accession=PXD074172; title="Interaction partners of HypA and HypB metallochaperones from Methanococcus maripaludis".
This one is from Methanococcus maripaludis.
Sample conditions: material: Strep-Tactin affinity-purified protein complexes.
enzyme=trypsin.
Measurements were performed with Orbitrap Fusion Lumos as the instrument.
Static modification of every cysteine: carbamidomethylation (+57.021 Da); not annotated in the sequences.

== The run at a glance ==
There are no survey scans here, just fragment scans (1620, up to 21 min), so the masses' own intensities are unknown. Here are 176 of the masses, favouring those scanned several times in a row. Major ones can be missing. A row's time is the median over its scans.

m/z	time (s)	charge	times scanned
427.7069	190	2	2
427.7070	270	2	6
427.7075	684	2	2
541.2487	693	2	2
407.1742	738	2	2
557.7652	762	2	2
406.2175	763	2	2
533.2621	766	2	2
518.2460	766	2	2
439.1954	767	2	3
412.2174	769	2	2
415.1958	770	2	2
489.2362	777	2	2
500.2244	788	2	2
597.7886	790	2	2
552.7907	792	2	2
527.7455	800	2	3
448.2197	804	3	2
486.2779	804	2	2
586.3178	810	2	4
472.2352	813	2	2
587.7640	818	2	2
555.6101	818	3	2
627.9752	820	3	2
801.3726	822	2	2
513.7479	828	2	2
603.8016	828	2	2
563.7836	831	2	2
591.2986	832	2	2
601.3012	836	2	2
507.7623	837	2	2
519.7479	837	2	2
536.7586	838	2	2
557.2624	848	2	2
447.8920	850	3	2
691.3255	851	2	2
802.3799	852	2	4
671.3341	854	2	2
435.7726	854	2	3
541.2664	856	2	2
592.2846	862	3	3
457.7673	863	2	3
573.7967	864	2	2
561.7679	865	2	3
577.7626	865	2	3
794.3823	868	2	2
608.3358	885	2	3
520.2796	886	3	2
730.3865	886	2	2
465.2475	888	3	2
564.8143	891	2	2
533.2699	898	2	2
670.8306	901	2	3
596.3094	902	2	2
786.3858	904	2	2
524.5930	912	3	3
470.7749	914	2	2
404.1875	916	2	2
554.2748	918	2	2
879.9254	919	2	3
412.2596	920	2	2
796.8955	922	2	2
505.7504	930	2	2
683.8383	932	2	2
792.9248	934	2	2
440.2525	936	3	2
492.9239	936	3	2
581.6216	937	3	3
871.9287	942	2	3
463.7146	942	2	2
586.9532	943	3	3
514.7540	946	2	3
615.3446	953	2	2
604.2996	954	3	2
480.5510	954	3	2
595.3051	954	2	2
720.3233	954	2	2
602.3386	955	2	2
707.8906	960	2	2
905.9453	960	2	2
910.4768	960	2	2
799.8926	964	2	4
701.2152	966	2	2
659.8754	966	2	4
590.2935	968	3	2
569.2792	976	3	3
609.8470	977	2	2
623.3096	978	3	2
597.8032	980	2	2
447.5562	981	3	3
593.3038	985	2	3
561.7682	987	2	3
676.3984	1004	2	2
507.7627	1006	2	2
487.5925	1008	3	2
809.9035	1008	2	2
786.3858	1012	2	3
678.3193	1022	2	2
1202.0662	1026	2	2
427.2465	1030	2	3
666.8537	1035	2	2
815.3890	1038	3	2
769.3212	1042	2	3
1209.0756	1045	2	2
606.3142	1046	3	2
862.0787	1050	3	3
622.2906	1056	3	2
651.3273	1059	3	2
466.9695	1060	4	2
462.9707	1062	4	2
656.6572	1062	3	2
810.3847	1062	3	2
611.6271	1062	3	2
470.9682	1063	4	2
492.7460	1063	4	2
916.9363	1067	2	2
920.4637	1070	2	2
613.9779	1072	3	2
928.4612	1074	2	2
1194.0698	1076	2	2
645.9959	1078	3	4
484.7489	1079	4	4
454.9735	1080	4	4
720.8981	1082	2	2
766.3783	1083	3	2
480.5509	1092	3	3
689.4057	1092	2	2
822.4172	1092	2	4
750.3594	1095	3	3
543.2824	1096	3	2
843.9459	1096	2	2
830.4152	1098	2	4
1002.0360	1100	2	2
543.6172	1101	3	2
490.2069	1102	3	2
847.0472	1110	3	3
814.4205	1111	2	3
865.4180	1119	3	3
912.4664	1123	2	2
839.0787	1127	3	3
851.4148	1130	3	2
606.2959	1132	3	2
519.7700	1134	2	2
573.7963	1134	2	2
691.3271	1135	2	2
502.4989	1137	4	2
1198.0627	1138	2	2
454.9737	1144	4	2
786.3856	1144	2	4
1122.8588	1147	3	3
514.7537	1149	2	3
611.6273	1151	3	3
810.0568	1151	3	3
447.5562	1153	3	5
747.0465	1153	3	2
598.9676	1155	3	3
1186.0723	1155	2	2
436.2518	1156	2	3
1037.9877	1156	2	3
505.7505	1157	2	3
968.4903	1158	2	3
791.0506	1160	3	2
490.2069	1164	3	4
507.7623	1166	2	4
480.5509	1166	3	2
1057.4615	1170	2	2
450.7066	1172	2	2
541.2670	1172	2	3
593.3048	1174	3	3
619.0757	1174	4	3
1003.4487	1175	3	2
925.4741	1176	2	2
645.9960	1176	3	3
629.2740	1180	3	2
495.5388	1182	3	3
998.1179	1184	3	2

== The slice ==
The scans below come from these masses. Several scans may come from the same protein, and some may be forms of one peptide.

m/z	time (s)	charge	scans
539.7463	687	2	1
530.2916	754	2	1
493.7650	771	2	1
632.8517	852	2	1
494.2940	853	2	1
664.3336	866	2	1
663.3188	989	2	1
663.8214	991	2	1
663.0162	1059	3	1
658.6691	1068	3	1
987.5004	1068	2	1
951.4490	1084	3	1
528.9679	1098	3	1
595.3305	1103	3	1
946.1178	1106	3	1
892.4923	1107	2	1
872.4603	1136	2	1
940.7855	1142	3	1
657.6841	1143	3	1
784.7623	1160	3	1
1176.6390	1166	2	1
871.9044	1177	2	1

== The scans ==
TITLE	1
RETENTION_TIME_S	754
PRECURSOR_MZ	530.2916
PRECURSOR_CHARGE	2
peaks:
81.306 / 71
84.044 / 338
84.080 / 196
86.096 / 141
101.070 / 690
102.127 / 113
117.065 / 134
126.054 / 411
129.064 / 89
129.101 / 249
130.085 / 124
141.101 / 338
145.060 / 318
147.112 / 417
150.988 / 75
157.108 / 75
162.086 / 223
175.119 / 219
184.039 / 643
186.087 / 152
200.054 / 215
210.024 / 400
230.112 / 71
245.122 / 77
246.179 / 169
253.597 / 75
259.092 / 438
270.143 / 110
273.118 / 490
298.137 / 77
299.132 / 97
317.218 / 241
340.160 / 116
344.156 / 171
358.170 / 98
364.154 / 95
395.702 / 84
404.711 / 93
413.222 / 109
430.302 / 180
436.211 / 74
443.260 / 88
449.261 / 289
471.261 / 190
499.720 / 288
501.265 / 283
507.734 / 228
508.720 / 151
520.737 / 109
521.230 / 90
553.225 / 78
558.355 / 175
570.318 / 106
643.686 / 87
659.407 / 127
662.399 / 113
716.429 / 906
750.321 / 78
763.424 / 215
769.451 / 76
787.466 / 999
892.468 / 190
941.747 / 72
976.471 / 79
Peak annotations: y1 +K at 147.112, y2 +V at 246.179, y3 +A at 317.218, y4 +I at 430.302, y5 +Q at 558.355, y6 +T at 659.407, y7 +G at 716.429, y8 +A at 787.466, b2 +SG at 145.060, b3 +Q at 273.118, b4 +A at 344.156, y1-H2O at 129.101, y1-NH3 at 130.085, y8-H2O at 769.451, y9-H2O²⁺ at 449.261, a2 at 117.065, a3 at 245.122, int(AGT) at 230.112, int(QAGT) at 358.170, Q-NH3 immonium at 84.044, K-NH3 immonium at 84.080, L/I immonium at 86.096, Q immonium at 101.070
Best match: SGQAGTQIAVK, probability 0.99

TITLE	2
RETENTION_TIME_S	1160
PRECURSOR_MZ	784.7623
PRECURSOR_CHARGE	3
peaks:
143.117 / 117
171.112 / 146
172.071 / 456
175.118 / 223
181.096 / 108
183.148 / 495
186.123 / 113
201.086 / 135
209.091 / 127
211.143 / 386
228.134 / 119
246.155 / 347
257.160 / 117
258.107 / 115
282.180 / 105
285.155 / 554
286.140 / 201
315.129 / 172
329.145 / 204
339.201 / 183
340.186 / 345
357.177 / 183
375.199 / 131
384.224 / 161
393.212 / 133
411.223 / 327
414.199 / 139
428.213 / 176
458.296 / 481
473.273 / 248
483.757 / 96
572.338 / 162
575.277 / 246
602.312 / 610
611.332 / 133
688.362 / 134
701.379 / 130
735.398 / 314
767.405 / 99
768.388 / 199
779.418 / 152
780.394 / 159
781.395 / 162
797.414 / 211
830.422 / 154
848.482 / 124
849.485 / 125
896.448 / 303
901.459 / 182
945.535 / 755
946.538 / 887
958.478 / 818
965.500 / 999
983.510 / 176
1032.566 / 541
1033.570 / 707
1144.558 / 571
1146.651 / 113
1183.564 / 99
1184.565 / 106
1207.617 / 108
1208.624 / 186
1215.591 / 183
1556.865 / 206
Peak annotations: y4 at 458.296, y5 +N at 572.338, y6 +Y at 735.398, y7 +L at 848.482, y8 +P at 945.535, y8²⁺ at 473.273, y9 +S at 1032.566, b2 +GN at 172.071, b3 +L at 285.155, b4 +V at 384.224, b8 at 797.414, b12 at 1207.617, b8-NH3 at 780.394, a3 at 257.160, int(AEN) at 315.129, int(PLE) at 340.186, int(PLEA) at 411.223, int(VAEN) at 414.199, b8-NH3 13C at 781.395, y7 13C at 849.485, y8 13C at 946.538
Best match: GNLVAENVPLEAISPLYNPTIK, probability 0.99

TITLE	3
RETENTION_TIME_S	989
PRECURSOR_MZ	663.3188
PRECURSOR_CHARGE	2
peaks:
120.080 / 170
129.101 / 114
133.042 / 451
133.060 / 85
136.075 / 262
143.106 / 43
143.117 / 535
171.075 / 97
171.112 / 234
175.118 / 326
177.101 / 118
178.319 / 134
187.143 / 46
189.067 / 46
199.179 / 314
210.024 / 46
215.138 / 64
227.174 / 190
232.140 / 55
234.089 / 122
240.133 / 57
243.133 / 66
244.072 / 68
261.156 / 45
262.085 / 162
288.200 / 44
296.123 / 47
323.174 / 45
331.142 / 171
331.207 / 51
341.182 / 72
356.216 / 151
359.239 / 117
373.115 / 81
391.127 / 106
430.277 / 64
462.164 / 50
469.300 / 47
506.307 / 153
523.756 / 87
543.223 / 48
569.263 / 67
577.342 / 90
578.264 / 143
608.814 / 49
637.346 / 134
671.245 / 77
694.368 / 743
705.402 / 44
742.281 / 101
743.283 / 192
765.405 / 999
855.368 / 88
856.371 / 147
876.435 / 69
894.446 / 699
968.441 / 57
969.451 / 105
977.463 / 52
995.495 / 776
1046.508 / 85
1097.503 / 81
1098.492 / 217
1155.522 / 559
Peak annotations: y1 +R at 175.118, y2 +I at 288.200, y3 +A at 359.239, y4 +F at 506.307, y5 +M at 637.346, y6 +G at 694.368, y7 +A at 765.405, y8 +E at 894.446, y9 +T at 995.495, y10 +C at 1155.522, y10²⁺ at 578.264, b2 +AV at 171.112, b3 +C at 331.142, y8-H2O at 876.435, y10-H2O²⁺ at 569.263, b5-H2O at 543.223, a2 at 143.117, int(GM) at 189.067, int(CT-CO) at 234.089, int(CT-H2O) at 244.072, int(CT) at 262.085, int(CTE-H2O) at 373.115, int(CTE) at 391.127, int(CTEA) at 462.164, F immonium at 120.080, C(cam) immonium at 133.042
Best match: AVCTEAGMFAIR, probability 0.99

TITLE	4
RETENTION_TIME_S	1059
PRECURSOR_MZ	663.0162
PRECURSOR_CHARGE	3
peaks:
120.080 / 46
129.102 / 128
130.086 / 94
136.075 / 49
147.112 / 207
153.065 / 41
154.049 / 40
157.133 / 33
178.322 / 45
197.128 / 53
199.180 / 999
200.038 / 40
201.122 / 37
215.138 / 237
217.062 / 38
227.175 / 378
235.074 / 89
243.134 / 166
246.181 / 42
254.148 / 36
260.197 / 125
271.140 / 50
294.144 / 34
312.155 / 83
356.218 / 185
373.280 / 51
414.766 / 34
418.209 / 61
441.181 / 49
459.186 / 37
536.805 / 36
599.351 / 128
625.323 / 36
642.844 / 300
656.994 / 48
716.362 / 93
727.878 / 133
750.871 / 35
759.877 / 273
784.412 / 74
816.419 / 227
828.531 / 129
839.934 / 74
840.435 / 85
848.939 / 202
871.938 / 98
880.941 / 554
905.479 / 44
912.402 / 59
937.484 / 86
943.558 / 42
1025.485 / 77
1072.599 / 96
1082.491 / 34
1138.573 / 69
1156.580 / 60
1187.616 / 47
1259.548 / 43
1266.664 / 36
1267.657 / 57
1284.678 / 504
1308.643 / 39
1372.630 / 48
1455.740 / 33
Peak annotations: y1 +K at 147.112, y2 +L at 260.197, y3 +I at 373.280, y7 at 828.531, y7²⁺ at 414.766, y8 +D at 943.558, y9 +E at 1072.599, y9²⁺ at 536.805, y10 +D at 1187.616, y11 +P at 1284.678, y11²⁺ at 642.844, y12²⁺ +M[Oxidation] at 716.362, y13²⁺ +S at 759.877, y14²⁺ +I at 816.419, y15²⁺ +E at 880.941, y16²⁺ +I at 937.484, y16³⁺ at 625.323, b2 +II at 227.175, b3 +E at 356.218, b12 at 1372.630, y1-H2O at 129.102, y1-NH3 at 130.086, y11-H2O at 1266.664, y11-NH3 at 1267.657, y13-CH4SO²⁺ at 727.878, y13-H2O²⁺ at 750.871, y15-CH4SO²⁺ at 848.939, y15-H2O²⁺ at 871.938, y16-CH4SO²⁺ at 905.479, b12-CH4SO at 1308.643, a2 at 199.180, int(IS) at 201.122, int(IE-CO) at 215.138, int(SM[Oxidation]-H2O) at 217.062, int(SM[Oxidation]) at 235.074, int(IE) at 243.134
Best match: IIEISM[Oxidation]PDEDGRLEILK, probability 0.99

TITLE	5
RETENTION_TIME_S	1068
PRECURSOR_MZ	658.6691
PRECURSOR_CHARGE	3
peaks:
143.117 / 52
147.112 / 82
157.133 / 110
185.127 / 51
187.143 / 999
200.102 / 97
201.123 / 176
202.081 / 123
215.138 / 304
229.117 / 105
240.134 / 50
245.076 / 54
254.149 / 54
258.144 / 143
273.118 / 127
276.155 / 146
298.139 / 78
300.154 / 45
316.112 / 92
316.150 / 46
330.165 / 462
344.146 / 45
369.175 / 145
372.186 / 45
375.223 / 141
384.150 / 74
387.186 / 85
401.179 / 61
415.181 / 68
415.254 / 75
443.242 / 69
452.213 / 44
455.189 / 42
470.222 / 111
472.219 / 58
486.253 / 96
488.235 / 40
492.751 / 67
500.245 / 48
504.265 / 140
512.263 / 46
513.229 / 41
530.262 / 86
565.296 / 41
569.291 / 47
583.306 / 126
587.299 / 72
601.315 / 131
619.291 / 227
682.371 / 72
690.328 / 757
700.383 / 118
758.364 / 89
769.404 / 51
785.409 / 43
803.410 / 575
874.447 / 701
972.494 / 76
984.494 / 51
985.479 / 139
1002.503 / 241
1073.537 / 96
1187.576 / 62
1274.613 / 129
Peak annotations: y1 +K at 147.112, y2 +E at 276.155, y3 +V at 375.223, y4 +E at 504.265, y5 +D at 619.291, y6 +A at 690.328, y7 +I at 803.410, y8 +A at 874.447, y9 +Q at 1002.503, y10 +A at 1073.537, y11 +N at 1187.576, y12 +S at 1274.613, b2 +TL at 215.138, b3 +D at 330.165, b4 +I at 443.242, b6 +SA at 601.315, b7 +V at 700.383, b10 +SNA at 972.494, y2-H2O at 258.144, y4-H2O at 486.253, y7-H2O at 785.409, y9-H2O at 984.494, y9-NH3 at 985.479, y9-H2O²⁺ at 492.751, b5-H2O at 512.263, b6-H2O at 583.306, b7-H2O at 682.371, b8-H2O at 769.404, a2 at 187.143, a4 at 415.254, int(AI-CO) at 157.133, int(AI) at 185.127, int(AQ) at 200.102, int(IS) at 201.123, int(SN) at 202.081, int(LD) at 229.117, int(DE) at 245.076, int(SNA) at 273.118, int(DIS-H2O) at 298.139, int(IAD) at 300.154, int(ADE) at 316.112, int(DIS) at 316.150, int(DEV) at 344.146, int(AVSN) at 372.186, int(DISA) at 387.186, int(SNAQ) at 401.179, int(ADEV) at 415.181
Best match: TLDISAVSNAQAIADEVEK, probability 0.99

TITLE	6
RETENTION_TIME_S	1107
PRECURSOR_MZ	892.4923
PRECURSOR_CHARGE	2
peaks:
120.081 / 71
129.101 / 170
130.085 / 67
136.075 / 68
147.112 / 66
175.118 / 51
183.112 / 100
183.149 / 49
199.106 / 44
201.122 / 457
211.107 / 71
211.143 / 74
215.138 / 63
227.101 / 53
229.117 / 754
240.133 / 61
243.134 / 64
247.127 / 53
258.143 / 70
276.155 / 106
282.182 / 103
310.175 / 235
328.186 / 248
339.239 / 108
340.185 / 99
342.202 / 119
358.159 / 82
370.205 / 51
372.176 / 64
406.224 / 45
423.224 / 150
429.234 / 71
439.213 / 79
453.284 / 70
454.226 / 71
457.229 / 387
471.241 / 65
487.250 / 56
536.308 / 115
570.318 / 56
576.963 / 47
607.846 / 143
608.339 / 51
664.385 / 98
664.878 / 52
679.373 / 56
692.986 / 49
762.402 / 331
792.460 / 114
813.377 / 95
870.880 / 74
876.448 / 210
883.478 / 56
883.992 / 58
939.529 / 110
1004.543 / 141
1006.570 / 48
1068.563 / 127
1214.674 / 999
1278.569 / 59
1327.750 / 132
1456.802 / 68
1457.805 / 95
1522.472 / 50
Peak annotations: y1 +K at 147.112, y2 +E at 276.155, y3 +F at 423.224, y4 +L at 536.308, y6 +PE at 762.402, y7 +N at 876.448, y8 +K at 1004.543, y10 +PL at 1214.674, y10²⁺ at 607.846, y11 +L at 1327.750, y11²⁺ at 664.385, y12 +E at 1456.802, b2 +EV at 229.117, b3 +V at 328.186, b4 +E at 457.229, b5 +L at 570.318, y1-H2O at 129.101, y1-NH3 at 130.085, y2-H2O at 258.143, b2-H2O at 211.107, b3-H2O at 310.175, b4-H2O at 439.213, a2 at 201.122, a4 at 429.234, prec-H2O²⁺ at 883.478, prec-NH3²⁺ at 883.992, int(LP-CO) at 183.149, int(PE-CO) at 199.106, int(LP) at 211.143, int(EL-CO) at 215.138, int(PE) at 227.101, int(EL) at 243.134, int(PLK) at 339.239, int(ELP) at 340.185, int(VEL) at 342.202, int(PLKN) at 453.284, int(NPEL) at 454.226, int(PLKNPE) at 679.373, F immonium at 120.081, y12 13C at 1457.805
Best match: EVVELPLKNPELFEK, probability 0.99

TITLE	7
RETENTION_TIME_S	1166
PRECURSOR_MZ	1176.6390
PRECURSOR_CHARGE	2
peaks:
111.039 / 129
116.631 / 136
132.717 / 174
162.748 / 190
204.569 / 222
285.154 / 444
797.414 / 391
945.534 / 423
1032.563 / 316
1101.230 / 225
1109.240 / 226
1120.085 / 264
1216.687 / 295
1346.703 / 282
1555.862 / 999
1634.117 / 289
The same neutral mass as scan 2, at another charge and at about the same time. Shared peaks include that scan's b3, b8, y8 and y9.
Peak annotations: y8 at 945.534, y9 +S at 1032.563, y11 +AI at 1216.687, y14 +PLE at 1555.862, b3 +GNL at 285.154, b8 at 797.414
Best match: GNLVAENVPLEAISPLYNPTIK, probability 0.60 or anything else, probability 0.40

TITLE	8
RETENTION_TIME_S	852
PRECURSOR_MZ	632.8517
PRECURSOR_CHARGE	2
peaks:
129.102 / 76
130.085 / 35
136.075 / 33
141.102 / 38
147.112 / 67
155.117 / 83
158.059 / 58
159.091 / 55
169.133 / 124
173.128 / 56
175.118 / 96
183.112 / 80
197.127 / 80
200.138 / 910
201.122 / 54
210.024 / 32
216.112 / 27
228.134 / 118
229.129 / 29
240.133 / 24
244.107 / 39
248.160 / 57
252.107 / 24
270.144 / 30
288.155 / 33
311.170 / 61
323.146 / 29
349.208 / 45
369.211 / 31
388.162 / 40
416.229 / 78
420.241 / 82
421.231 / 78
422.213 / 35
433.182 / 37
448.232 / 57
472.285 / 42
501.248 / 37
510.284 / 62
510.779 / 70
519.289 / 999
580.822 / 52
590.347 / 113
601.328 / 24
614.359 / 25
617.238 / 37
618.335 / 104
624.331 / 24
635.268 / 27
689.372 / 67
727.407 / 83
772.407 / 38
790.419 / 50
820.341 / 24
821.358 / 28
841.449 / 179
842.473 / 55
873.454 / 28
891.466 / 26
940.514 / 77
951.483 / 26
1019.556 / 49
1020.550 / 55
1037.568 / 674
Peak annotations: y1 +K at 147.112, y2 +T at 248.160, y3 +T at 349.208, y4 +A at 420.241, y6 +AV at 590.347, y7 +H at 727.407, y8 +N at 841.449, y8²⁺ at 421.231, y9 +V at 940.514, y10 +P at 1037.568, y10²⁺ at 519.289, b2 +NI at 228.134, y1-H2O at 129.102, y1-NH3 at 130.085, y10-H2O at 1019.556, y10-NH3 at 1020.550, y10-H2O²⁺ at 510.284, y10-NH3²⁺ at 510.779, a2 at 200.138, prec-NH3²⁺ at 624.331, int(PV-CO) at 169.133, int(PV) at 197.127, int(NH) at 252.107, int(PVN) at 311.170, int(NHA) at 323.146, int(VNHA) at 422.213, int(PVNH) at 448.232, int(PVNHAV) at 618.335
Best match: NIPVNHAVATTK, probability 0.99

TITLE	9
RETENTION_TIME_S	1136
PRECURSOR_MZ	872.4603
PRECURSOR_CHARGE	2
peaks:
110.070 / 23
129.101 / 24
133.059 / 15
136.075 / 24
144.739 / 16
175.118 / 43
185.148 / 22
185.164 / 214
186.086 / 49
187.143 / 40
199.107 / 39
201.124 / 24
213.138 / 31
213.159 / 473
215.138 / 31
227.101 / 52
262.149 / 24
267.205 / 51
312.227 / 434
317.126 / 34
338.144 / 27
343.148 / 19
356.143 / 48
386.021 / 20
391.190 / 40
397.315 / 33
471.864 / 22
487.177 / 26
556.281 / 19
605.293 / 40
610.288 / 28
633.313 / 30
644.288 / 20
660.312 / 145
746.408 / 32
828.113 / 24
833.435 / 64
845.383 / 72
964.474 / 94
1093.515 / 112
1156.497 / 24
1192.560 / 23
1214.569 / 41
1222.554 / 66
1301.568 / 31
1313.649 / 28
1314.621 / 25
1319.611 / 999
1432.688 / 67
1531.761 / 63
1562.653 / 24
Peak annotations: y1 +R at 175.118, y3 +SE at 391.190, y5 +LE at 633.313, y6 +I at 746.408, y7 +S at 833.435, y8 +M at 964.474, y9 +E at 1093.515, y10 +E at 1222.554, y11 +P at 1319.611, y11²⁺ at 660.312, y12 +I at 1432.688, y13 +V at 1531.761, b2 +IV at 213.159, b3 +V at 312.227, a2 at 185.164, int(PE-CO) at 199.107, int(SI) at 201.124, int(PE) at 227.101, int(PEE) at 356.143
Best match: IVVIPEEMSILESER, probability 0.50 or LVVIPEEMSILESER, probability 0.50

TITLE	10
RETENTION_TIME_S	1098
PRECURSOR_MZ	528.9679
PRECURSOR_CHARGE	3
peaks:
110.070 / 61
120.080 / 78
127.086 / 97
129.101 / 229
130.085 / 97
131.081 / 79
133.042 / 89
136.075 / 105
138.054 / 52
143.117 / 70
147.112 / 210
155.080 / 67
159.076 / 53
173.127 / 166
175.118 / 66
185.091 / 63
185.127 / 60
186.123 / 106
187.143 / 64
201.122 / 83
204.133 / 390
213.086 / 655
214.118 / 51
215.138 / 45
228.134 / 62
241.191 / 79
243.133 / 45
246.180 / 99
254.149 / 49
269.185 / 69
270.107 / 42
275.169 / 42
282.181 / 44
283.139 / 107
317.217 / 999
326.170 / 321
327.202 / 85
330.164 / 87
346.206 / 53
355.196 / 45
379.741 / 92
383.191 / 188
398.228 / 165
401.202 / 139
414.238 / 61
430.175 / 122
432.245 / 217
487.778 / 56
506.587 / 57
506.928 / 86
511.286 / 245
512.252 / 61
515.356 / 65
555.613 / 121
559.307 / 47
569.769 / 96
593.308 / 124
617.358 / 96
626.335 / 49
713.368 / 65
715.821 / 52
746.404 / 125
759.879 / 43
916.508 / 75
Peak annotations: y1 +K at 147.112, y2 +G at 204.133, y3 +A at 275.169, y4 +A at 346.206, y7 +GTL at 617.358, y8 +E at 746.404, y10 +GI at 916.508, b2 +TV at 201.122, y1-H2O at 129.101, y1-NH3 at 130.085, y2-H2O at 186.123, b3-H2O at 254.149, a2 at 173.127
Best match: TVAVNLAGIEGTLAAGK, probability 0.99

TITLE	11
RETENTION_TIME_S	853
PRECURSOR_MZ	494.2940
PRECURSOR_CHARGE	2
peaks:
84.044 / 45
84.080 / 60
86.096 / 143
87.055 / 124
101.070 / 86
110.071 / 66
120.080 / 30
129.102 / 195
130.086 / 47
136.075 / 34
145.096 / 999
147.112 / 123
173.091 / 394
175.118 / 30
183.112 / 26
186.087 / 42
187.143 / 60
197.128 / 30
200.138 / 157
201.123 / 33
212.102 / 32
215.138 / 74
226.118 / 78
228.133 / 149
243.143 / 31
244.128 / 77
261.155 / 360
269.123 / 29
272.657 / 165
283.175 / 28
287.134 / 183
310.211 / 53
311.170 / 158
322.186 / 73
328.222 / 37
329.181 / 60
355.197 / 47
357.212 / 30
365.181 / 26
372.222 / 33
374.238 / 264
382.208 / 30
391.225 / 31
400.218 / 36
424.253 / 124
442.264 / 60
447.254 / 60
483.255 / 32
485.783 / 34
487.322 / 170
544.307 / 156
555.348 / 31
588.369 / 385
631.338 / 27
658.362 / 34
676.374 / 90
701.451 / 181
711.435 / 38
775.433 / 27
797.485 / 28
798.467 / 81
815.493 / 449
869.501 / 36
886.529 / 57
Peak annotations: y1 +K at 147.112, y2 +N at 261.155, y3 +I at 374.238, y4 +I at 487.322, y5 +T at 588.369, y6 +L at 701.451, y7 +N at 815.493, y8 +A at 886.529, b2 +TA at 173.091, b3 +N at 287.134, b4 +L at 400.218, y1-H2O at 129.102, y1-NH3 at 130.086, y2-H2O at 243.143, y2-NH3 at 244.128, y3-NH3 at 357.212, y7-H2O at 797.485, y7-NH3 at 798.467, y8-NH3 at 869.501, b3-H2O at 269.123, b4-H2O at 382.208, b5-H2O at 483.255, a2 at 145.096, a4 at 372.222, prec-NH3²⁺ at 485.783, int(AN) at 186.087, int(LT-CO) at 187.143, int(LT-H2O) at 197.128, int(NL-CO) at 200.138, int(LT) at 215.138, int(NL) at 228.133, int(LTI-H2O) at 310.211, int(NLT-H2O) at 311.170, int(LTI) at 328.222, int(NLT) at 329.181, int(NLTI) at 442.264, K-NH3 immonium at 84.080, L/I immonium at 86.096, N immonium at 87.055
Best match: TANLTIINK, probability 0.99

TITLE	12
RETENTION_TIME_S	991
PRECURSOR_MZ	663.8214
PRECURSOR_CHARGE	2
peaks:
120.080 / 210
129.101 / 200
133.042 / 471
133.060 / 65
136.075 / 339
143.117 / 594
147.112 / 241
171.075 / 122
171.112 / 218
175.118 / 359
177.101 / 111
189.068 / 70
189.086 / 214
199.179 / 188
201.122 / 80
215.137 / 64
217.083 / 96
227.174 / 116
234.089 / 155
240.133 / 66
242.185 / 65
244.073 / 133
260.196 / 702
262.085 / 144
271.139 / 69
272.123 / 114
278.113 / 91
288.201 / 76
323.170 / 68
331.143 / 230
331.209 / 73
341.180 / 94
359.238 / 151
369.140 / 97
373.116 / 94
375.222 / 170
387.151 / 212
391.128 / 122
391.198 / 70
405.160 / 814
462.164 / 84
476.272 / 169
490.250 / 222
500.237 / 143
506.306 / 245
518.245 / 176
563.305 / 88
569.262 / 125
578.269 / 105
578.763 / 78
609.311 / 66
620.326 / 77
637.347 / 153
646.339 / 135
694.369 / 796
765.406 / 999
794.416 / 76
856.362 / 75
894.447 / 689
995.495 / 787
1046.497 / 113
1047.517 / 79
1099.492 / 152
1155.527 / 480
Peak annotations: y1 +R at 175.118, y2 +I at 288.201, y3 +A at 359.238, y4 +F at 506.306, y5 +M at 637.347, y6 +G at 694.369, y7 +A at 765.406, y8 +E at 894.447, y9 +T at 995.495, y10 +C at 1155.527, y10²⁺ at 578.269, b2 +AV at 171.112, b3 +C at 331.143, y5-NH3 at 620.326, y10-H2O²⁺ at 569.262, a2 at 143.117, int(GM) at 189.068, int(CT-CO) at 234.089, int(CT-H2O) at 244.073, int(CT) at 262.085, int(CTE-H2O) at 373.116, int(CTE) at 391.128, int(CTEA) at 462.164, F immonium at 120.080, C(cam) immonium at 133.042
Best match: AVCTEAGMFAIR selected as M+1, probability 0.99

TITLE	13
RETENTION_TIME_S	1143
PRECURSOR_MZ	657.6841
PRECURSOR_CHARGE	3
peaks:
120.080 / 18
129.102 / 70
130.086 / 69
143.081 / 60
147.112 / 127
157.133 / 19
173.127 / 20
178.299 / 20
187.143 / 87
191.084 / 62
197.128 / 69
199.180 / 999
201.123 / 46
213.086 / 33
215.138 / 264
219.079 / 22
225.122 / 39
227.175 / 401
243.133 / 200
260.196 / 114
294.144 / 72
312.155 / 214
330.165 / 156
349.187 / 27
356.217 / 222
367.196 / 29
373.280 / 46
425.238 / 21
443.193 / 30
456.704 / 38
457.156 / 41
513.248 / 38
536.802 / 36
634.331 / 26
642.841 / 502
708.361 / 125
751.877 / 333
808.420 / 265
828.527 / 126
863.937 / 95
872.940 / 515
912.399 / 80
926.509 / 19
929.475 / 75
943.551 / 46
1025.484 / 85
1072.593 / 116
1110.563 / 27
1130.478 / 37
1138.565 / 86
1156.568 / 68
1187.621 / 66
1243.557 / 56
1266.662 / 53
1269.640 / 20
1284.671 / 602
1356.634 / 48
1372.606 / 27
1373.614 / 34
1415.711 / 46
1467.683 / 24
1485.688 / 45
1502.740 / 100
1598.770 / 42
Against scan 4, the neutral mass is about 16.00 Da lighter. Shared peaks include that scan's y3, y7, y8, y9, y9²⁺, y10, y11 and y11²⁺. Moved by the same mass, divided by the ion's charge: that scan's b12 to 1356.634, y12²⁺ to 708.361, y13²⁺ to 751.877, y14²⁺ to 808.420, y15²⁺ to 872.940.
Peak annotations: y1 +K at 147.112, y2 +L at 260.196, y3 +I at 373.280, y3²⁺ at 187.143, y7 at 828.527, y8 +D at 943.551, y9 +E at 1072.593, y9²⁺ at 536.802, y10 +D at 1187.621, y11 +P at 1284.671, y11²⁺ at 642.841, y12 +M at 1415.711, y12²⁺ at 708.361, y13 +S at 1502.740, y13²⁺ at 751.877, y14²⁺ +I at 808.420, y15²⁺ +E at 872.940, y16²⁺ +I at 929.475, b2 +II at 227.175, b3 +E at 356.217, b12 at 1356.634, b14 +LE at 1598.770, y1-H2O at 129.102, y1-NH3 at 130.086, y11-H2O at 1266.662, y11-NH3²⁺ at 634.331, y15-H2O²⁺ at 863.937, a2 at 199.180, int(IS-CO) at 173.127, int(SM-CO) at 191.084, int(IS) at 201.123, int(PD) at 213.086, int(IE-CO) at 215.138, int(SM) at 219.079, int(IE-H2O) at 225.122, int(IE) at 243.133, int(EIS-H2O) at 312.155, int(EIS) at 330.165, int(PDED) at 457.156
Best match: IIEISMPDEDGRLEILK, probability 0.99

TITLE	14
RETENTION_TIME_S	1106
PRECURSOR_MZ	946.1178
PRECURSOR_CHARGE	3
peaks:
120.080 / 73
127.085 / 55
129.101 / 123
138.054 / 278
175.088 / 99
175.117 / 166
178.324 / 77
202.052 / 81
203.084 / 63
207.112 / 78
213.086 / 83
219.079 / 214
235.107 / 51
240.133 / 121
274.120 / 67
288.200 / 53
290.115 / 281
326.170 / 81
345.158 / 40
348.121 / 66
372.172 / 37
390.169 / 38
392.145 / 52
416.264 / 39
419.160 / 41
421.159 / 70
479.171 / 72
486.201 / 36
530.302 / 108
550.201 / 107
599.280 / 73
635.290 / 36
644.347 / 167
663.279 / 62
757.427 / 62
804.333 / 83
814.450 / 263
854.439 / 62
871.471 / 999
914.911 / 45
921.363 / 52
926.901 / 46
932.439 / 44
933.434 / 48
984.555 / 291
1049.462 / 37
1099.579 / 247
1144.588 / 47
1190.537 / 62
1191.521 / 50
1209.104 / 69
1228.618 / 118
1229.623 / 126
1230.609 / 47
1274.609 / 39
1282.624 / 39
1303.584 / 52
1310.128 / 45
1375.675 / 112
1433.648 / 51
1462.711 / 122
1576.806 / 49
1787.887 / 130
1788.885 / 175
Peak annotations: y1 +R at 175.117, y2 +I at 288.200, y3 +Q at 416.264, y4 +N at 530.302, y5 +N at 644.347, y6 +L at 757.427, y7 +G at 814.450, y8 +G at 871.471, y9 +I at 984.555, y10 +D at 1099.579, y11 +E at 1228.618, y12 +F at 1375.675, y13 +S at 1462.711, y16 +PDI at 1787.887, b2 +AM[Oxidation] at 219.079, b3 +A at 290.115, b4 +M at 421.159, b5 +E at 550.201, b6 +I at 663.279, b8 +EE at 921.363, b9 +K at 1049.462, b16²⁺ at 926.901, y8-NH3 at 854.439, b5-CH4SO at 486.201, b6-CH4SO at 599.280, a6 at 635.290, int(AM-CO) at 175.088, int(AM) at 203.084, int(SF-CO) at 207.112, int(PD) at 213.086, int(SF) at 235.107, int(PDI) at 326.170, int(EIE) at 372.172, int(FED) at 392.145, int(SFED) at 479.171, F immonium at 120.080, y11 13C at 1229.623, y16 13C at 1788.885
Best match: AM[Oxidation]AMEIEEKPDISFEDIGGLNNQIR, probability 0.90 or AMAM[Oxidation]EIEEKPDISFEDIGGLNNQIR, probability 0.10

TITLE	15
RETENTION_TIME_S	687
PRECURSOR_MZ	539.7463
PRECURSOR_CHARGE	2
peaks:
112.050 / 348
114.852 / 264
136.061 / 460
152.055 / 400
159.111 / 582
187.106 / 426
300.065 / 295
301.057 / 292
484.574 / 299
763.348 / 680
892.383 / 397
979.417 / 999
Peak annotations: y7 at 763.348, y8 +E at 892.383, y9 +S at 979.417, b2 +VS at 187.106, a2 at 159.111
Best match: VSEDDDTAVK, probability 0.90

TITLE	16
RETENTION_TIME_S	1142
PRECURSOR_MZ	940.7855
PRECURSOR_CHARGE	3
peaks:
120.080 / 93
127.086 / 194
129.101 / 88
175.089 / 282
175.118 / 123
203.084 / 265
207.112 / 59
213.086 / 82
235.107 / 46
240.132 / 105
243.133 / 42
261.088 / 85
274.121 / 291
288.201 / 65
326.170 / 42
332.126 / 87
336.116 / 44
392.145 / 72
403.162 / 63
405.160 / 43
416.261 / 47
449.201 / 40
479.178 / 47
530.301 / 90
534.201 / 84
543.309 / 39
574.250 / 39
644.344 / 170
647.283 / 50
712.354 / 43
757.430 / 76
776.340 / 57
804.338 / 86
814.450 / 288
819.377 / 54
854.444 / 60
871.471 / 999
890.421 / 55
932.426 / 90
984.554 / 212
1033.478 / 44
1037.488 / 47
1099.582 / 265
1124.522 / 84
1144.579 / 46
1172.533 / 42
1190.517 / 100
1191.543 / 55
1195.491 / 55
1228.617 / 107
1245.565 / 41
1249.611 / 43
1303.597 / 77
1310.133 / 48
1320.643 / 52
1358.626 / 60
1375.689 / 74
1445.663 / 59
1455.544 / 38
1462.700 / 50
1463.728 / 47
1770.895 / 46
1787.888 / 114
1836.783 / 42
Compared with scan 14, the neutral mass is about 16.00 Da lighter. The peaks in common include that scan's y6, y7, y8, y9, y10, y11, y12 and y16. Shifted by that mass: scan 14's b2 to 203.084, b3 to 274.121, b4 to 405.160, b5 to 534.201, b6 to 647.283.
Peak annotations: y1 +R at 175.118, y2 +I at 288.201, y3 +Q at 416.261, y4 +N at 530.301, y5 +N at 644.344, y6 +L at 757.430, y7 +G at 814.450, y8 +G at 871.471, y9 +I at 984.554, y10 +D at 1099.582, y11 +E at 1228.617, y12 +F at 1375.689, y16 at 1787.888, b2 +AM at 203.084, b3 +A at 274.121, b4 +M at 405.160, b5 +E at 534.201, b6 +I at 647.283, b9 +EEK at 1033.478, b12 +PDI at 1358.626, b13 +S at 1445.663, b16 +FED at 1836.783, y8-NH3 at 854.444, a2 at 175.089, int(SF-CO) at 207.112, int(PD) at 213.086, int(SF) at 235.107, int(EI) at 243.133, int(ME) at 261.088, int(PDI) at 326.170, int(AME) at 332.126, int(FED) at 392.145, int(SFED) at 479.178, F immonium at 120.080
Best match: AMAMEIEEKPDISFEDIGGLNNQIR, probability 0.99

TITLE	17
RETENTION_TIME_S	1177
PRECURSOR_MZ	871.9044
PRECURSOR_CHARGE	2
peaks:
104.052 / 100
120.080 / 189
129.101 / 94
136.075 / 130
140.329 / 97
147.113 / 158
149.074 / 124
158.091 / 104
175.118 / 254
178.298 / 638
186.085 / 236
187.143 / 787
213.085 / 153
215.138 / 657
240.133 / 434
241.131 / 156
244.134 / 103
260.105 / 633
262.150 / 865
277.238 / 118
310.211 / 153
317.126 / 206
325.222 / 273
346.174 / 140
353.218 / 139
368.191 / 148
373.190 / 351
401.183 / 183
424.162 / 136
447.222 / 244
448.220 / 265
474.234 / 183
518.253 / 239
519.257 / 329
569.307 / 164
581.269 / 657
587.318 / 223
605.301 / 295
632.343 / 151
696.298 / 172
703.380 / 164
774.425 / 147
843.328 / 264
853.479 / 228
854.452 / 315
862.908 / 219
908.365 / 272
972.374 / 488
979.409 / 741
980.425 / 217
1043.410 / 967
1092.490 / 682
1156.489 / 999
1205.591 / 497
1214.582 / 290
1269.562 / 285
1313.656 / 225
Peak annotations: y1 +R at 175.118, y2 +S at 262.150, y5 +GFD at 581.269, y6 +D at 696.298, y7 +M[Oxidation] at 843.328, y8 +E at 972.374, y9 +A at 1043.410, y10 +L at 1156.489, y11 +L at 1269.562, b2 +TL at 215.138, b3 +M at 346.174, b4 +Q at 474.234, b5 +L at 587.318, y1-NH3 at 158.091, y8-CH4SO at 908.365, y9-CH4SO at 979.409, y10-CH4SO at 1092.490, b5-H2O at 569.307, a2 at 187.143, prec-H2O²⁺ at 862.908, int(MQ) at 260.105, int(LMQ) at 373.190, M immonium at 104.052, F immonium at 120.080
Best match: TLMQLLAEM[Oxidation]DGFDSR, probability 0.99

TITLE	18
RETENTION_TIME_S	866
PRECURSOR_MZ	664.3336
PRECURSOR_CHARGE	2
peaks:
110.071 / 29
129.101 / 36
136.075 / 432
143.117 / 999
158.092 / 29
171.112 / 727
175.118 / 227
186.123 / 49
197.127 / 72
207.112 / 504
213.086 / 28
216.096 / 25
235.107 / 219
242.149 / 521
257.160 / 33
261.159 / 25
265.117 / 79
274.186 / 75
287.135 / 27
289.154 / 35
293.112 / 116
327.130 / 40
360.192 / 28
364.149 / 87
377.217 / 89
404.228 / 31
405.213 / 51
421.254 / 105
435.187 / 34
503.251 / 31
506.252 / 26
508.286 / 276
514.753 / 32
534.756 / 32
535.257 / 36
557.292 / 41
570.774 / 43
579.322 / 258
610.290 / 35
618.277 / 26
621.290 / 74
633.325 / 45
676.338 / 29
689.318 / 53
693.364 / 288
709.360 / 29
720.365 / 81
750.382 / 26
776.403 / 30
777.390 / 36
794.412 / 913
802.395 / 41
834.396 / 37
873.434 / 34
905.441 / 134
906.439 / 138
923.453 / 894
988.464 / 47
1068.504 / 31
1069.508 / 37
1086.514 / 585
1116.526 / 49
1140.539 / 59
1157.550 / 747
Peak annotations: y1 +R at 175.118, y2 +V at 274.186, y3 +F at 421.254, y4 +S at 508.286, y5 +A at 579.322, y6 +N at 693.364, y7 +T at 794.412, y8 +E at 923.453, y9 +Y at 1086.514, y10 +A at 1157.550, b2 +AV at 171.112, b3 +A at 242.149, b4 +Y at 405.213, y1-NH3 at 158.092, y2-NH3 at 257.160, y3-NH3 at 404.228, y6-NH3 at 676.338, y7-H2O at 776.403, y7-NH3 at 777.390, y8-H2O at 905.441, y9-H2O at 1068.504, y9-H2O²⁺ at 534.756, a2 at 143.117, a4 at 377.217, int(AY-CO) at 207.112, int(TN) at 216.096, int(AY) at 235.107, int(YE-CO) at 265.117, int(TNA) at 287.135, int(YE) at 293.112, int(AYE) at 364.149, Y immonium at 136.075, y9-H2O²⁺ 13C at 535.257, y8-H2O 13C at 906.439, y9-H2O 13C at 1069.508
Best match: AVAYETNASFVR, probability 0.99

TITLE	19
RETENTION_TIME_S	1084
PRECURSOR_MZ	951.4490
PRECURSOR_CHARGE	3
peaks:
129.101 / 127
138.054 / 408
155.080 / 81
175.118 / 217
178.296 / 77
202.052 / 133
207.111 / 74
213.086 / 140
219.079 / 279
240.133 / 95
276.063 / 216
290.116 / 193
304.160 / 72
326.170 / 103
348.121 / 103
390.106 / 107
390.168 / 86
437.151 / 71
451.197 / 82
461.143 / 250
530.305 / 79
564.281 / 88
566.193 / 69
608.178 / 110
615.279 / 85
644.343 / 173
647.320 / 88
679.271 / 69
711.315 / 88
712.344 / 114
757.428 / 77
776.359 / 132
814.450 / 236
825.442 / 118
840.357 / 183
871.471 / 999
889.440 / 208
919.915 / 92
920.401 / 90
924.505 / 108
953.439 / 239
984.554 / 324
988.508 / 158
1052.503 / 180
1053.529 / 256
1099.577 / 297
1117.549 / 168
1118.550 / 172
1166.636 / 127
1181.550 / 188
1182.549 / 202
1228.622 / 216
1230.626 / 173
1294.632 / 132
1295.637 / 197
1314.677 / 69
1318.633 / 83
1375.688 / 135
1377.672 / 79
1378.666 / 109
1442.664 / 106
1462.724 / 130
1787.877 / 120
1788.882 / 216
Against scan 14, this peptide measures about 15.99 Da heavier. Recurring here: that scan's y7, y8, y9, y10, y11, y12, y13 and y16. Shifted by that mass: scan 14's b4 to 437.151, b5 to 566.193, b6 to 679.271.
Peak annotations: y1 +R at 175.118, y4 +NQI at 530.305, y5 +N at 644.343, y6 +L at 757.428, y7 +G at 814.450, y8 +G at 871.471, y9 +I at 984.554, y10 +D at 1099.577, y11 +E at 1228.622, y12 +F at 1375.688, y13 +S at 1462.724, y16 +PDI at 1787.877, b2 +AM[Oxidation] at 219.079, b3 +A at 290.116, b4 +M[Oxidation] at 437.151, b5 +E at 566.193, b6 +I at 679.271, b2-CH4SO at 155.080, b6-CH4SO at 615.279, int(PDI) at 326.170, int(AM[Oxidation]E) at 348.121, int(M[Oxidation]EI) at 390.168, y16 13C at 1788.882
Best match: AM[Oxidation]AM[Oxidation]EIEEKPDISFEDIGGLNNQIR, probability 0.99

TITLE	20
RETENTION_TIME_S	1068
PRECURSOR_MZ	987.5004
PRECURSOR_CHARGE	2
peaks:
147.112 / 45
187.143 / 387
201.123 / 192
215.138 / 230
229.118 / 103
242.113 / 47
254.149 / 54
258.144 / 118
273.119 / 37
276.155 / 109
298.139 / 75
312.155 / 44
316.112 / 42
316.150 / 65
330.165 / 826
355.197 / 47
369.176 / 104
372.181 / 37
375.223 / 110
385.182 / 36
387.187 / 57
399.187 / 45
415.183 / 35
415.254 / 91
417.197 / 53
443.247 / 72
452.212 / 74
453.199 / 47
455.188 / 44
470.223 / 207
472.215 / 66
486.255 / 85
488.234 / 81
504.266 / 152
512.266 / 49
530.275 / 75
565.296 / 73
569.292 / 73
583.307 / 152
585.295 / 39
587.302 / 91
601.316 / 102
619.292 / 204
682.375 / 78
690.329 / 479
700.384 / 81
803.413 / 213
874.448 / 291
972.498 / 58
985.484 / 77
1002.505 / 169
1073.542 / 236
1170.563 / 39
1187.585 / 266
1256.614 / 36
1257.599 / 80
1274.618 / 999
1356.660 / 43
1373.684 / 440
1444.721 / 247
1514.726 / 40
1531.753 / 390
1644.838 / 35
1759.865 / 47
The same neutral mass as scan 5, at another charge and at about the same time. Shared peaks include that scan's y5, y6, y7, y8, y9, y10, y11 and y12.
Peak annotations: y1 +K at 147.112, y2 +E at 276.155, y3 +V at 375.223, y4 +E at 504.266, y5 +D at 619.292, y6 +A at 690.329, y7 +I at 803.413, y8 +A at 874.448, y9 +Q at 1002.505, y10 +A at 1073.542, y11 +N at 1187.585, y12 +S at 1274.618, y13 +V at 1373.684, y14 +A at 1444.721, y15 +S at 1531.753, y16 +I at 1644.838, y17 +D at 1759.865, b2 +TL at 215.138, b3 +D at 330.165, b4 +I at 443.247, b5 +S at 530.275, b6 +A at 601.316, b7 +V at 700.384, b10 +SNA at 972.498, y2-H2O at 258.144, y4-H2O at 486.255, y9-NH3 at 985.484, y11-NH3 at 1170.563, y11-H2O²⁺ at 585.295, y12-H2O at 1256.614, y12-NH3 at 1257.599, y13-NH3 at 1356.660, y15-NH3 at 1514.726, b3-H2O at 312.155, b5-H2O at 512.266, b6-H2O at 583.307, b7-H2O at 682.375, a2 at 187.143, a4 at 415.254, int(IS) at 201.123, int(LD) at 229.118, int(SNA) at 273.119, int(DIS-H2O) at 298.139, int(ADE) at 316.112, int(DIS) at 316.150, int(NAQA) at 385.182, int(DISA) at 387.187, int(ADEV) at 415.183
Best match: TLDISAVSNAQAIADEVEK, probability 0.99

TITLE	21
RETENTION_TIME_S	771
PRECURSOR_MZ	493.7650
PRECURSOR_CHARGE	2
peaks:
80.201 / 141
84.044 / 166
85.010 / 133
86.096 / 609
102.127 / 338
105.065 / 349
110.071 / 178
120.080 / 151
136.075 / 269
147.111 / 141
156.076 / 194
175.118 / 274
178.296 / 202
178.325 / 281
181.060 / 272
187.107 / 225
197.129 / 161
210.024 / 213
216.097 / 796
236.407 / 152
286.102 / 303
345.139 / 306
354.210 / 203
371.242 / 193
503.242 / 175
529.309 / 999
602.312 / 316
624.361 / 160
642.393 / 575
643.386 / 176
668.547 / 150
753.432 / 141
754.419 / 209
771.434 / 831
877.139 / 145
Peak annotations: y1 +R at 175.118, y3 +PV at 371.242, y5 +GT at 529.309, y6 +I at 642.393, y7 +E at 771.434, b2 +SQ at 216.097, b3 +E at 345.139, y3-NH3 at 354.210, y7-H2O at 753.432, y7-NH3 at 754.419, int(PV) at 197.129, E-H2O immonium at 84.044, L/I immonium at 86.096
Best match: SQEIGTPVR, probability 0.99

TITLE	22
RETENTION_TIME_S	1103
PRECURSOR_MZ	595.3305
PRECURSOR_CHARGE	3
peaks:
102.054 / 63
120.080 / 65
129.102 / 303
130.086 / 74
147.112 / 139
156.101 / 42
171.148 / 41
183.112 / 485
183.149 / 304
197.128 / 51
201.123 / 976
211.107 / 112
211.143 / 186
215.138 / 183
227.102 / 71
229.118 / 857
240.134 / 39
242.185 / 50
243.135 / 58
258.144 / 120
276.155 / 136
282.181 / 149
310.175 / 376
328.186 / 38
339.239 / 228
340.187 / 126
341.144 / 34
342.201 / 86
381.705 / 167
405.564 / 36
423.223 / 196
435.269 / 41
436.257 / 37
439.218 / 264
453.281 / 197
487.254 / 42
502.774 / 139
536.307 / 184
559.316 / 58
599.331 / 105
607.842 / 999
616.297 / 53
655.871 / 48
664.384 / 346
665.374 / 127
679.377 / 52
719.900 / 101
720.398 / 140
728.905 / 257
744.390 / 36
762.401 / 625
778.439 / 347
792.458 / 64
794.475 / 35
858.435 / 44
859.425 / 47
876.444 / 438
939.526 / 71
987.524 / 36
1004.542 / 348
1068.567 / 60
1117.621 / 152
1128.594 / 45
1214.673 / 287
Same neutral mass as scan 6, in a different charge state and at about the same time. Recurring here: that scan's y3, y4, y6, y7, y8, y10, y10²⁺ and y11²⁺.
Peak annotations: y1 +K at 147.112, y2 +E at 276.155, y3 +F at 423.223, y4 +L at 536.307, y6 +PE at 762.401, y6²⁺ at 381.705, y7 +N at 876.444, y8 +K at 1004.542, y8²⁺ at 502.774, y9 +L at 1117.621, y9²⁺ at 559.316, y10 +P at 1214.673, y10²⁺ at 607.842, y11²⁺ +L at 664.384, y12²⁺ +E at 728.905, y13²⁺ +V at 778.439, b2 +EV at 229.118, b3 +V at 328.186, y1-H2O at 129.102, y1-NH3 at 130.086, y2-H2O at 258.144, y6-H2O at 744.390, y7-H2O at 858.435, y7-NH3 at 859.425, y10-NH3²⁺ at 599.331, y11-NH3²⁺ at 655.871, y12-H2O²⁺ at 719.900, y12-NH3²⁺ at 720.398, b2-H2O at 211.107, b3-H2O at 310.175, b4-H2O at 439.218, a1 at 102.054, a2 at 201.123, int(LP-CO) at 183.149, int(LP) at 211.143, int(EL-CO) at 215.138, int(PE) at 227.102, int(LK) at 242.185, int(EL) at 243.135, int(PLK) at 339.239, int(ELP) at 340.187, int(NPE) at 341.144, int(VEL) at 342.201, int(PLKN) at 453.281, int(PELF) at 487.254, int(PELFE) at 616.297, int(PLKNPE) at 679.377, F immonium at 120.080
Best match: EVVELPLKNPELFEK, probability 0.99

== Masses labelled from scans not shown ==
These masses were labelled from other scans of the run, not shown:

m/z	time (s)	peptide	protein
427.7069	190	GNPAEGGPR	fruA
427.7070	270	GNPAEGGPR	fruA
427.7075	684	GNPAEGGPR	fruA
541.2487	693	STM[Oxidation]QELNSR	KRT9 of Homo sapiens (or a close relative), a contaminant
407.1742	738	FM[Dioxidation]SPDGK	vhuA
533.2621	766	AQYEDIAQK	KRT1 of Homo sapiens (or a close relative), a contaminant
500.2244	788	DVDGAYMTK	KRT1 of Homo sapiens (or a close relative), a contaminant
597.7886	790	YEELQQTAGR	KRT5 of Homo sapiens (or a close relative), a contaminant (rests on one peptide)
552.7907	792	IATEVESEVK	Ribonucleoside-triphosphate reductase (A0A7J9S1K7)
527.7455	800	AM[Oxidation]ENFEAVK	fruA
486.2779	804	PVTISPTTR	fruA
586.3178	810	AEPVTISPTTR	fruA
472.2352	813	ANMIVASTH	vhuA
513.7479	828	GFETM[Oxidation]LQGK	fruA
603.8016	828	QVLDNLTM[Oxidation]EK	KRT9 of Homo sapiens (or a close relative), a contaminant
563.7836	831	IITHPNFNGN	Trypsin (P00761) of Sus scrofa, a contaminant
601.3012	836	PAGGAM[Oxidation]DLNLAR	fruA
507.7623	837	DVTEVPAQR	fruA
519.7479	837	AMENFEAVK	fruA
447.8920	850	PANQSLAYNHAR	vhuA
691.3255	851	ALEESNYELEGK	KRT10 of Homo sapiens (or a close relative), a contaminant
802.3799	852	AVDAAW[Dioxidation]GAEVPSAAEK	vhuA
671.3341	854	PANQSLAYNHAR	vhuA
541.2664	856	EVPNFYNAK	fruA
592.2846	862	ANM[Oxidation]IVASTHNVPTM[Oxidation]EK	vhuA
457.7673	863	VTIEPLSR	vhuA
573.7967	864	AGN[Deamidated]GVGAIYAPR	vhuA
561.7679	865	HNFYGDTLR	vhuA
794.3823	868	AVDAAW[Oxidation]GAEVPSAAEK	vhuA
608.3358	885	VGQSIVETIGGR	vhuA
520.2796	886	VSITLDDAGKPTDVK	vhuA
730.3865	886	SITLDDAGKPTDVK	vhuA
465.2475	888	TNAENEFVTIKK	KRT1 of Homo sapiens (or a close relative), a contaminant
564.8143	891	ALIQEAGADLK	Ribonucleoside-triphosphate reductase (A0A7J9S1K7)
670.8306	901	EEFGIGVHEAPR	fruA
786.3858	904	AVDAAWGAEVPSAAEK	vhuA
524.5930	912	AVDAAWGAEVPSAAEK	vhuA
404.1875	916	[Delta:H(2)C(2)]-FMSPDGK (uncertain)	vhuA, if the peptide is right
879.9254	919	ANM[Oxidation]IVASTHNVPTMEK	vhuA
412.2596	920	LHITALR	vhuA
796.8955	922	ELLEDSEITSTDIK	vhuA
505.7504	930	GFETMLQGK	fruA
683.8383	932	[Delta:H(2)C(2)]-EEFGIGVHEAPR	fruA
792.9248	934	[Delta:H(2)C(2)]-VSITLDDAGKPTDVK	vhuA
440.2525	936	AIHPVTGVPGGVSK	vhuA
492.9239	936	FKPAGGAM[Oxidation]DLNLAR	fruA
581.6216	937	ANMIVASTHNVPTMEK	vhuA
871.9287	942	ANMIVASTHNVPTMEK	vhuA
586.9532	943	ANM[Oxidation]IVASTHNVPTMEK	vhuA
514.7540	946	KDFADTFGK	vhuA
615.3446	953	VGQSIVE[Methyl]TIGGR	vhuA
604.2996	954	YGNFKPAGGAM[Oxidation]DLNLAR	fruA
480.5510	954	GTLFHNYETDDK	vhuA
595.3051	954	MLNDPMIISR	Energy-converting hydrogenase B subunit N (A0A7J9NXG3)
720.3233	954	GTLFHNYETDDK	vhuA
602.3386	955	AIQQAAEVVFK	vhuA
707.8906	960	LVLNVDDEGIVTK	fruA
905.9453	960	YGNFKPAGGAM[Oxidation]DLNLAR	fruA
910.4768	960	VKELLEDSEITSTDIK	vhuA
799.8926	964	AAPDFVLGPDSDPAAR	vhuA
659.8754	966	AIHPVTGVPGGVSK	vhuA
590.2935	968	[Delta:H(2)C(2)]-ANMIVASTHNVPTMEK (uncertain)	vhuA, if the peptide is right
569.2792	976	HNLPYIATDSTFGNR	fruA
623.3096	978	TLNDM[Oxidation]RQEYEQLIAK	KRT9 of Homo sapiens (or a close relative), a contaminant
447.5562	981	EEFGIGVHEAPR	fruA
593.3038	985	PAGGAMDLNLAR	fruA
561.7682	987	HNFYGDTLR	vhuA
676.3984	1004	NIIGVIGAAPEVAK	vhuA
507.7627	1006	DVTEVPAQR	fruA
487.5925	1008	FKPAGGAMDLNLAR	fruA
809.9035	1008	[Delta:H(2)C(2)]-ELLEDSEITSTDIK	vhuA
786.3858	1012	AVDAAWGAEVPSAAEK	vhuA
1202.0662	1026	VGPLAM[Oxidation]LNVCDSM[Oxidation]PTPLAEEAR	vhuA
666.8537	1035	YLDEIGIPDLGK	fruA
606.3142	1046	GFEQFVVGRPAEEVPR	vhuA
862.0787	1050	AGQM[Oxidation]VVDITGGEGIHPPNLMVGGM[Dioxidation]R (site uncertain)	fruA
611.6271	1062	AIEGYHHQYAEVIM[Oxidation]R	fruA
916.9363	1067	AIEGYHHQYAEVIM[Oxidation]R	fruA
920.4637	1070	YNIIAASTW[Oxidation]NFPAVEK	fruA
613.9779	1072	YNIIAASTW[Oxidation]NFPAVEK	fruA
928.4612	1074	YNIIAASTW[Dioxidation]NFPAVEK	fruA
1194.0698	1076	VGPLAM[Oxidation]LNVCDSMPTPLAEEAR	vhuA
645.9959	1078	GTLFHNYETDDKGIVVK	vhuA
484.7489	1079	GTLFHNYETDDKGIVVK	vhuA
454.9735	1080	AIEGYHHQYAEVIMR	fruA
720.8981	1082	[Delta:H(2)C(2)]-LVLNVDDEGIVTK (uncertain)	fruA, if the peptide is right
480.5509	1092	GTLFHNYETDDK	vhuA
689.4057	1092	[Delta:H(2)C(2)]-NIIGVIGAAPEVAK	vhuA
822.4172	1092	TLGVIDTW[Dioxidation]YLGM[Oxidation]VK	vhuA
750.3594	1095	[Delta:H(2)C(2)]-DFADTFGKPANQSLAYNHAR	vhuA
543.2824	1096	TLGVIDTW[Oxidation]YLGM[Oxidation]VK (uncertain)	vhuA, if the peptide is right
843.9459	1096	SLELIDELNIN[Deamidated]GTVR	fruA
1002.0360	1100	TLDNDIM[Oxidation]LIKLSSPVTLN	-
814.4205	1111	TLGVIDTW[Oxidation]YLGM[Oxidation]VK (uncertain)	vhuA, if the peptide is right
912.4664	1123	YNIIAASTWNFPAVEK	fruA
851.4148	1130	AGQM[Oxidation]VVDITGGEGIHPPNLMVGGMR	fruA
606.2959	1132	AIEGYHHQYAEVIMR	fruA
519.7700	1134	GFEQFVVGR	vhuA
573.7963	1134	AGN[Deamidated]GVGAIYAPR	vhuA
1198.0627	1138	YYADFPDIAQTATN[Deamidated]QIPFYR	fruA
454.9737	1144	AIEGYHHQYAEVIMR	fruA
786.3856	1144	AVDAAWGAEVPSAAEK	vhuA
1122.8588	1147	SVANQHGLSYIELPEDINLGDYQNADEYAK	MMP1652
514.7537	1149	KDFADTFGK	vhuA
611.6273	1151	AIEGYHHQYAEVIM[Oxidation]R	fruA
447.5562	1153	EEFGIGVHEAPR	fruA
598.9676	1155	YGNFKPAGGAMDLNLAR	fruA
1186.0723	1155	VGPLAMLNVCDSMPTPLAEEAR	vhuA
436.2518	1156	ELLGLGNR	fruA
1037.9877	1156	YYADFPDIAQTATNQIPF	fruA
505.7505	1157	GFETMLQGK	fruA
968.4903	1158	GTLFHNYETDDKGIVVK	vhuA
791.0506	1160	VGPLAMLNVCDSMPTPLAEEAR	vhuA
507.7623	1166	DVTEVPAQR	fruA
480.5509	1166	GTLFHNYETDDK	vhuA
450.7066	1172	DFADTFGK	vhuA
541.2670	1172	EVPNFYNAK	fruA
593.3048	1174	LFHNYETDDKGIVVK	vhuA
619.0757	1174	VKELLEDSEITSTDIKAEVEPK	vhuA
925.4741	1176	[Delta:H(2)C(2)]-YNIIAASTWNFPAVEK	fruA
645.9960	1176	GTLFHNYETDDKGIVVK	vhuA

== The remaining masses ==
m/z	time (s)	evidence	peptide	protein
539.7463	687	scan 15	VSEDDDTAVK	Methyl-coenzyme M reductase subunit beta (A0A7J9NPS6)
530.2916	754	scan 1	SGQAGTQIAVK	MMP0388 (or a close relative)
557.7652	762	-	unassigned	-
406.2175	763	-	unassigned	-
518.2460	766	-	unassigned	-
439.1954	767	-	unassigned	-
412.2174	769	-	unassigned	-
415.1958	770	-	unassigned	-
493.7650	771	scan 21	SQEIGTPVR	MMP0388 (or a close relative)
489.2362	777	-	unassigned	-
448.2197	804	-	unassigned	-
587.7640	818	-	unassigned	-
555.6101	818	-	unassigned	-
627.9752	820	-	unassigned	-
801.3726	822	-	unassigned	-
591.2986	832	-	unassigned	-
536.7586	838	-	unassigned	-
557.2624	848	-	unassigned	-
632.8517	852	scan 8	NIPVNHAVATTK	Methyl-coenzyme M reductase subunit beta (A0A7J9NPS6)
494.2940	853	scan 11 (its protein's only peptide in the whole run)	TANLTIINK	Hydrogenase nickel incorporation protein HypB (A0A8T4CLY8) (rests on one peptide)
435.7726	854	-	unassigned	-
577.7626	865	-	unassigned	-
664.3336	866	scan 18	AVAYETNASFVR	pan
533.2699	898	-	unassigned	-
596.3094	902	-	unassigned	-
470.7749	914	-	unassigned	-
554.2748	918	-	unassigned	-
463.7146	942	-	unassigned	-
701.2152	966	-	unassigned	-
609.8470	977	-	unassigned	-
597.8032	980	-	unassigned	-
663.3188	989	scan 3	AVCTEAGMFAIR	pan
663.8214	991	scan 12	AVCTEAGMFAIR selected as M+1	pan
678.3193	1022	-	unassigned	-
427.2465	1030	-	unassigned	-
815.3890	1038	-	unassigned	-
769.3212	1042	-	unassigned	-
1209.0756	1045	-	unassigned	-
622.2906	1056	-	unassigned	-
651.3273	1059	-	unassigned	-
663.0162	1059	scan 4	IIEISM[Oxidation]PDEDGRLEILK	pan
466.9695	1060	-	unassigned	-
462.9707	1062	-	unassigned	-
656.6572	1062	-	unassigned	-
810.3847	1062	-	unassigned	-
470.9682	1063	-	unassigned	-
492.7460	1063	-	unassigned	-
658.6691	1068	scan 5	TLDISAVSNAQAIADEVEK	Methyl-coenzyme M reductase subunit beta (A0A7J9NPS6)
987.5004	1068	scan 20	TLDISAVSNAQAIADEVEK	Methyl-coenzyme M reductase subunit beta (A0A7J9NPS6)
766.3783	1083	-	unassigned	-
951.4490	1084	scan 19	AM[Oxidation]AM[Oxidation]EIEEKPDISFEDIGGLNNQIR	pan
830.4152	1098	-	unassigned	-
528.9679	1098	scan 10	TVAVNLAGIEGTLAAGK	Methyl-coenzyme M reductase subunit beta (A0A7J9NPS6)
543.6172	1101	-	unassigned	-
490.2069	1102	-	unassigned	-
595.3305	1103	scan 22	EVVELPLKNPELFEK	pan
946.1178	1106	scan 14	AM[Oxidation]AMEIEEKPDISFEDIGGLNNQIR (site uncertain)	pan
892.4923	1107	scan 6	EVVELPLKNPELFEK	pan
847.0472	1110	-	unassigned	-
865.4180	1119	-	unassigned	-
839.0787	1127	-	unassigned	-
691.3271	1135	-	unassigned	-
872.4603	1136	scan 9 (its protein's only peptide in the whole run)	IVVIPEEMSILESER (I or L uncertain)	arsA (rests on one peptide)
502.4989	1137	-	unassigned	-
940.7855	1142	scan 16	AMAMEIEEKPDISFEDIGGLNNQIR	pan
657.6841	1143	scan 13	IIEISMPDEDGRLEILK	pan
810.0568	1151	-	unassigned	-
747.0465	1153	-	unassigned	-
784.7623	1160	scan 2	GNLVAENVPLEAISPLYNPTIK	Methyl-coenzyme M reductase subunit beta (A0A7J9NPS6)
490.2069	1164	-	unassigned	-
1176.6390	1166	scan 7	GNLVAENVPLEAISPLYNPTIK (uncertain)	Methyl-coenzyme M reductase subunit beta (A0A7J9NPS6), if the peptide is right
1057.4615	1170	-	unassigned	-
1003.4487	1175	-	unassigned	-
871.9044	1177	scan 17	TLMQLLAEM[Oxidation]DGFDSR	pan
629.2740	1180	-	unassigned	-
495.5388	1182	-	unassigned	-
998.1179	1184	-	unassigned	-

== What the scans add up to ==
- Scans 1 and 21: 2 peptides of Digeranylgeranylglycerophospholipid reductase (MMP0388, Q6M083). These scans cover residues 39-47 and 109-119 of its 390 residues. Each could also come from a close relative.
- Scans 2, 5, 8, 10, 15 and 20: 5 peptides of Methyl-coenzyme M reductase subunit beta (HNP88_001639, A0A7J9NPS6). These scans cover residues 15-36, 45-61, 73-91, 95-104 and 194-205 of its 443 residues. Scan 7 may belong here too.
- Scans 3, 4, 6, 12, 13, 14, 16, 17, 18, 19 and 22: 6 peptides of Proteasome-activating nucleotidase (pan, Q6LWR0). These scans cover residues 134-158, 162-176, 201-212, 271-285, 313-329 and 359-370 of its 407 residues.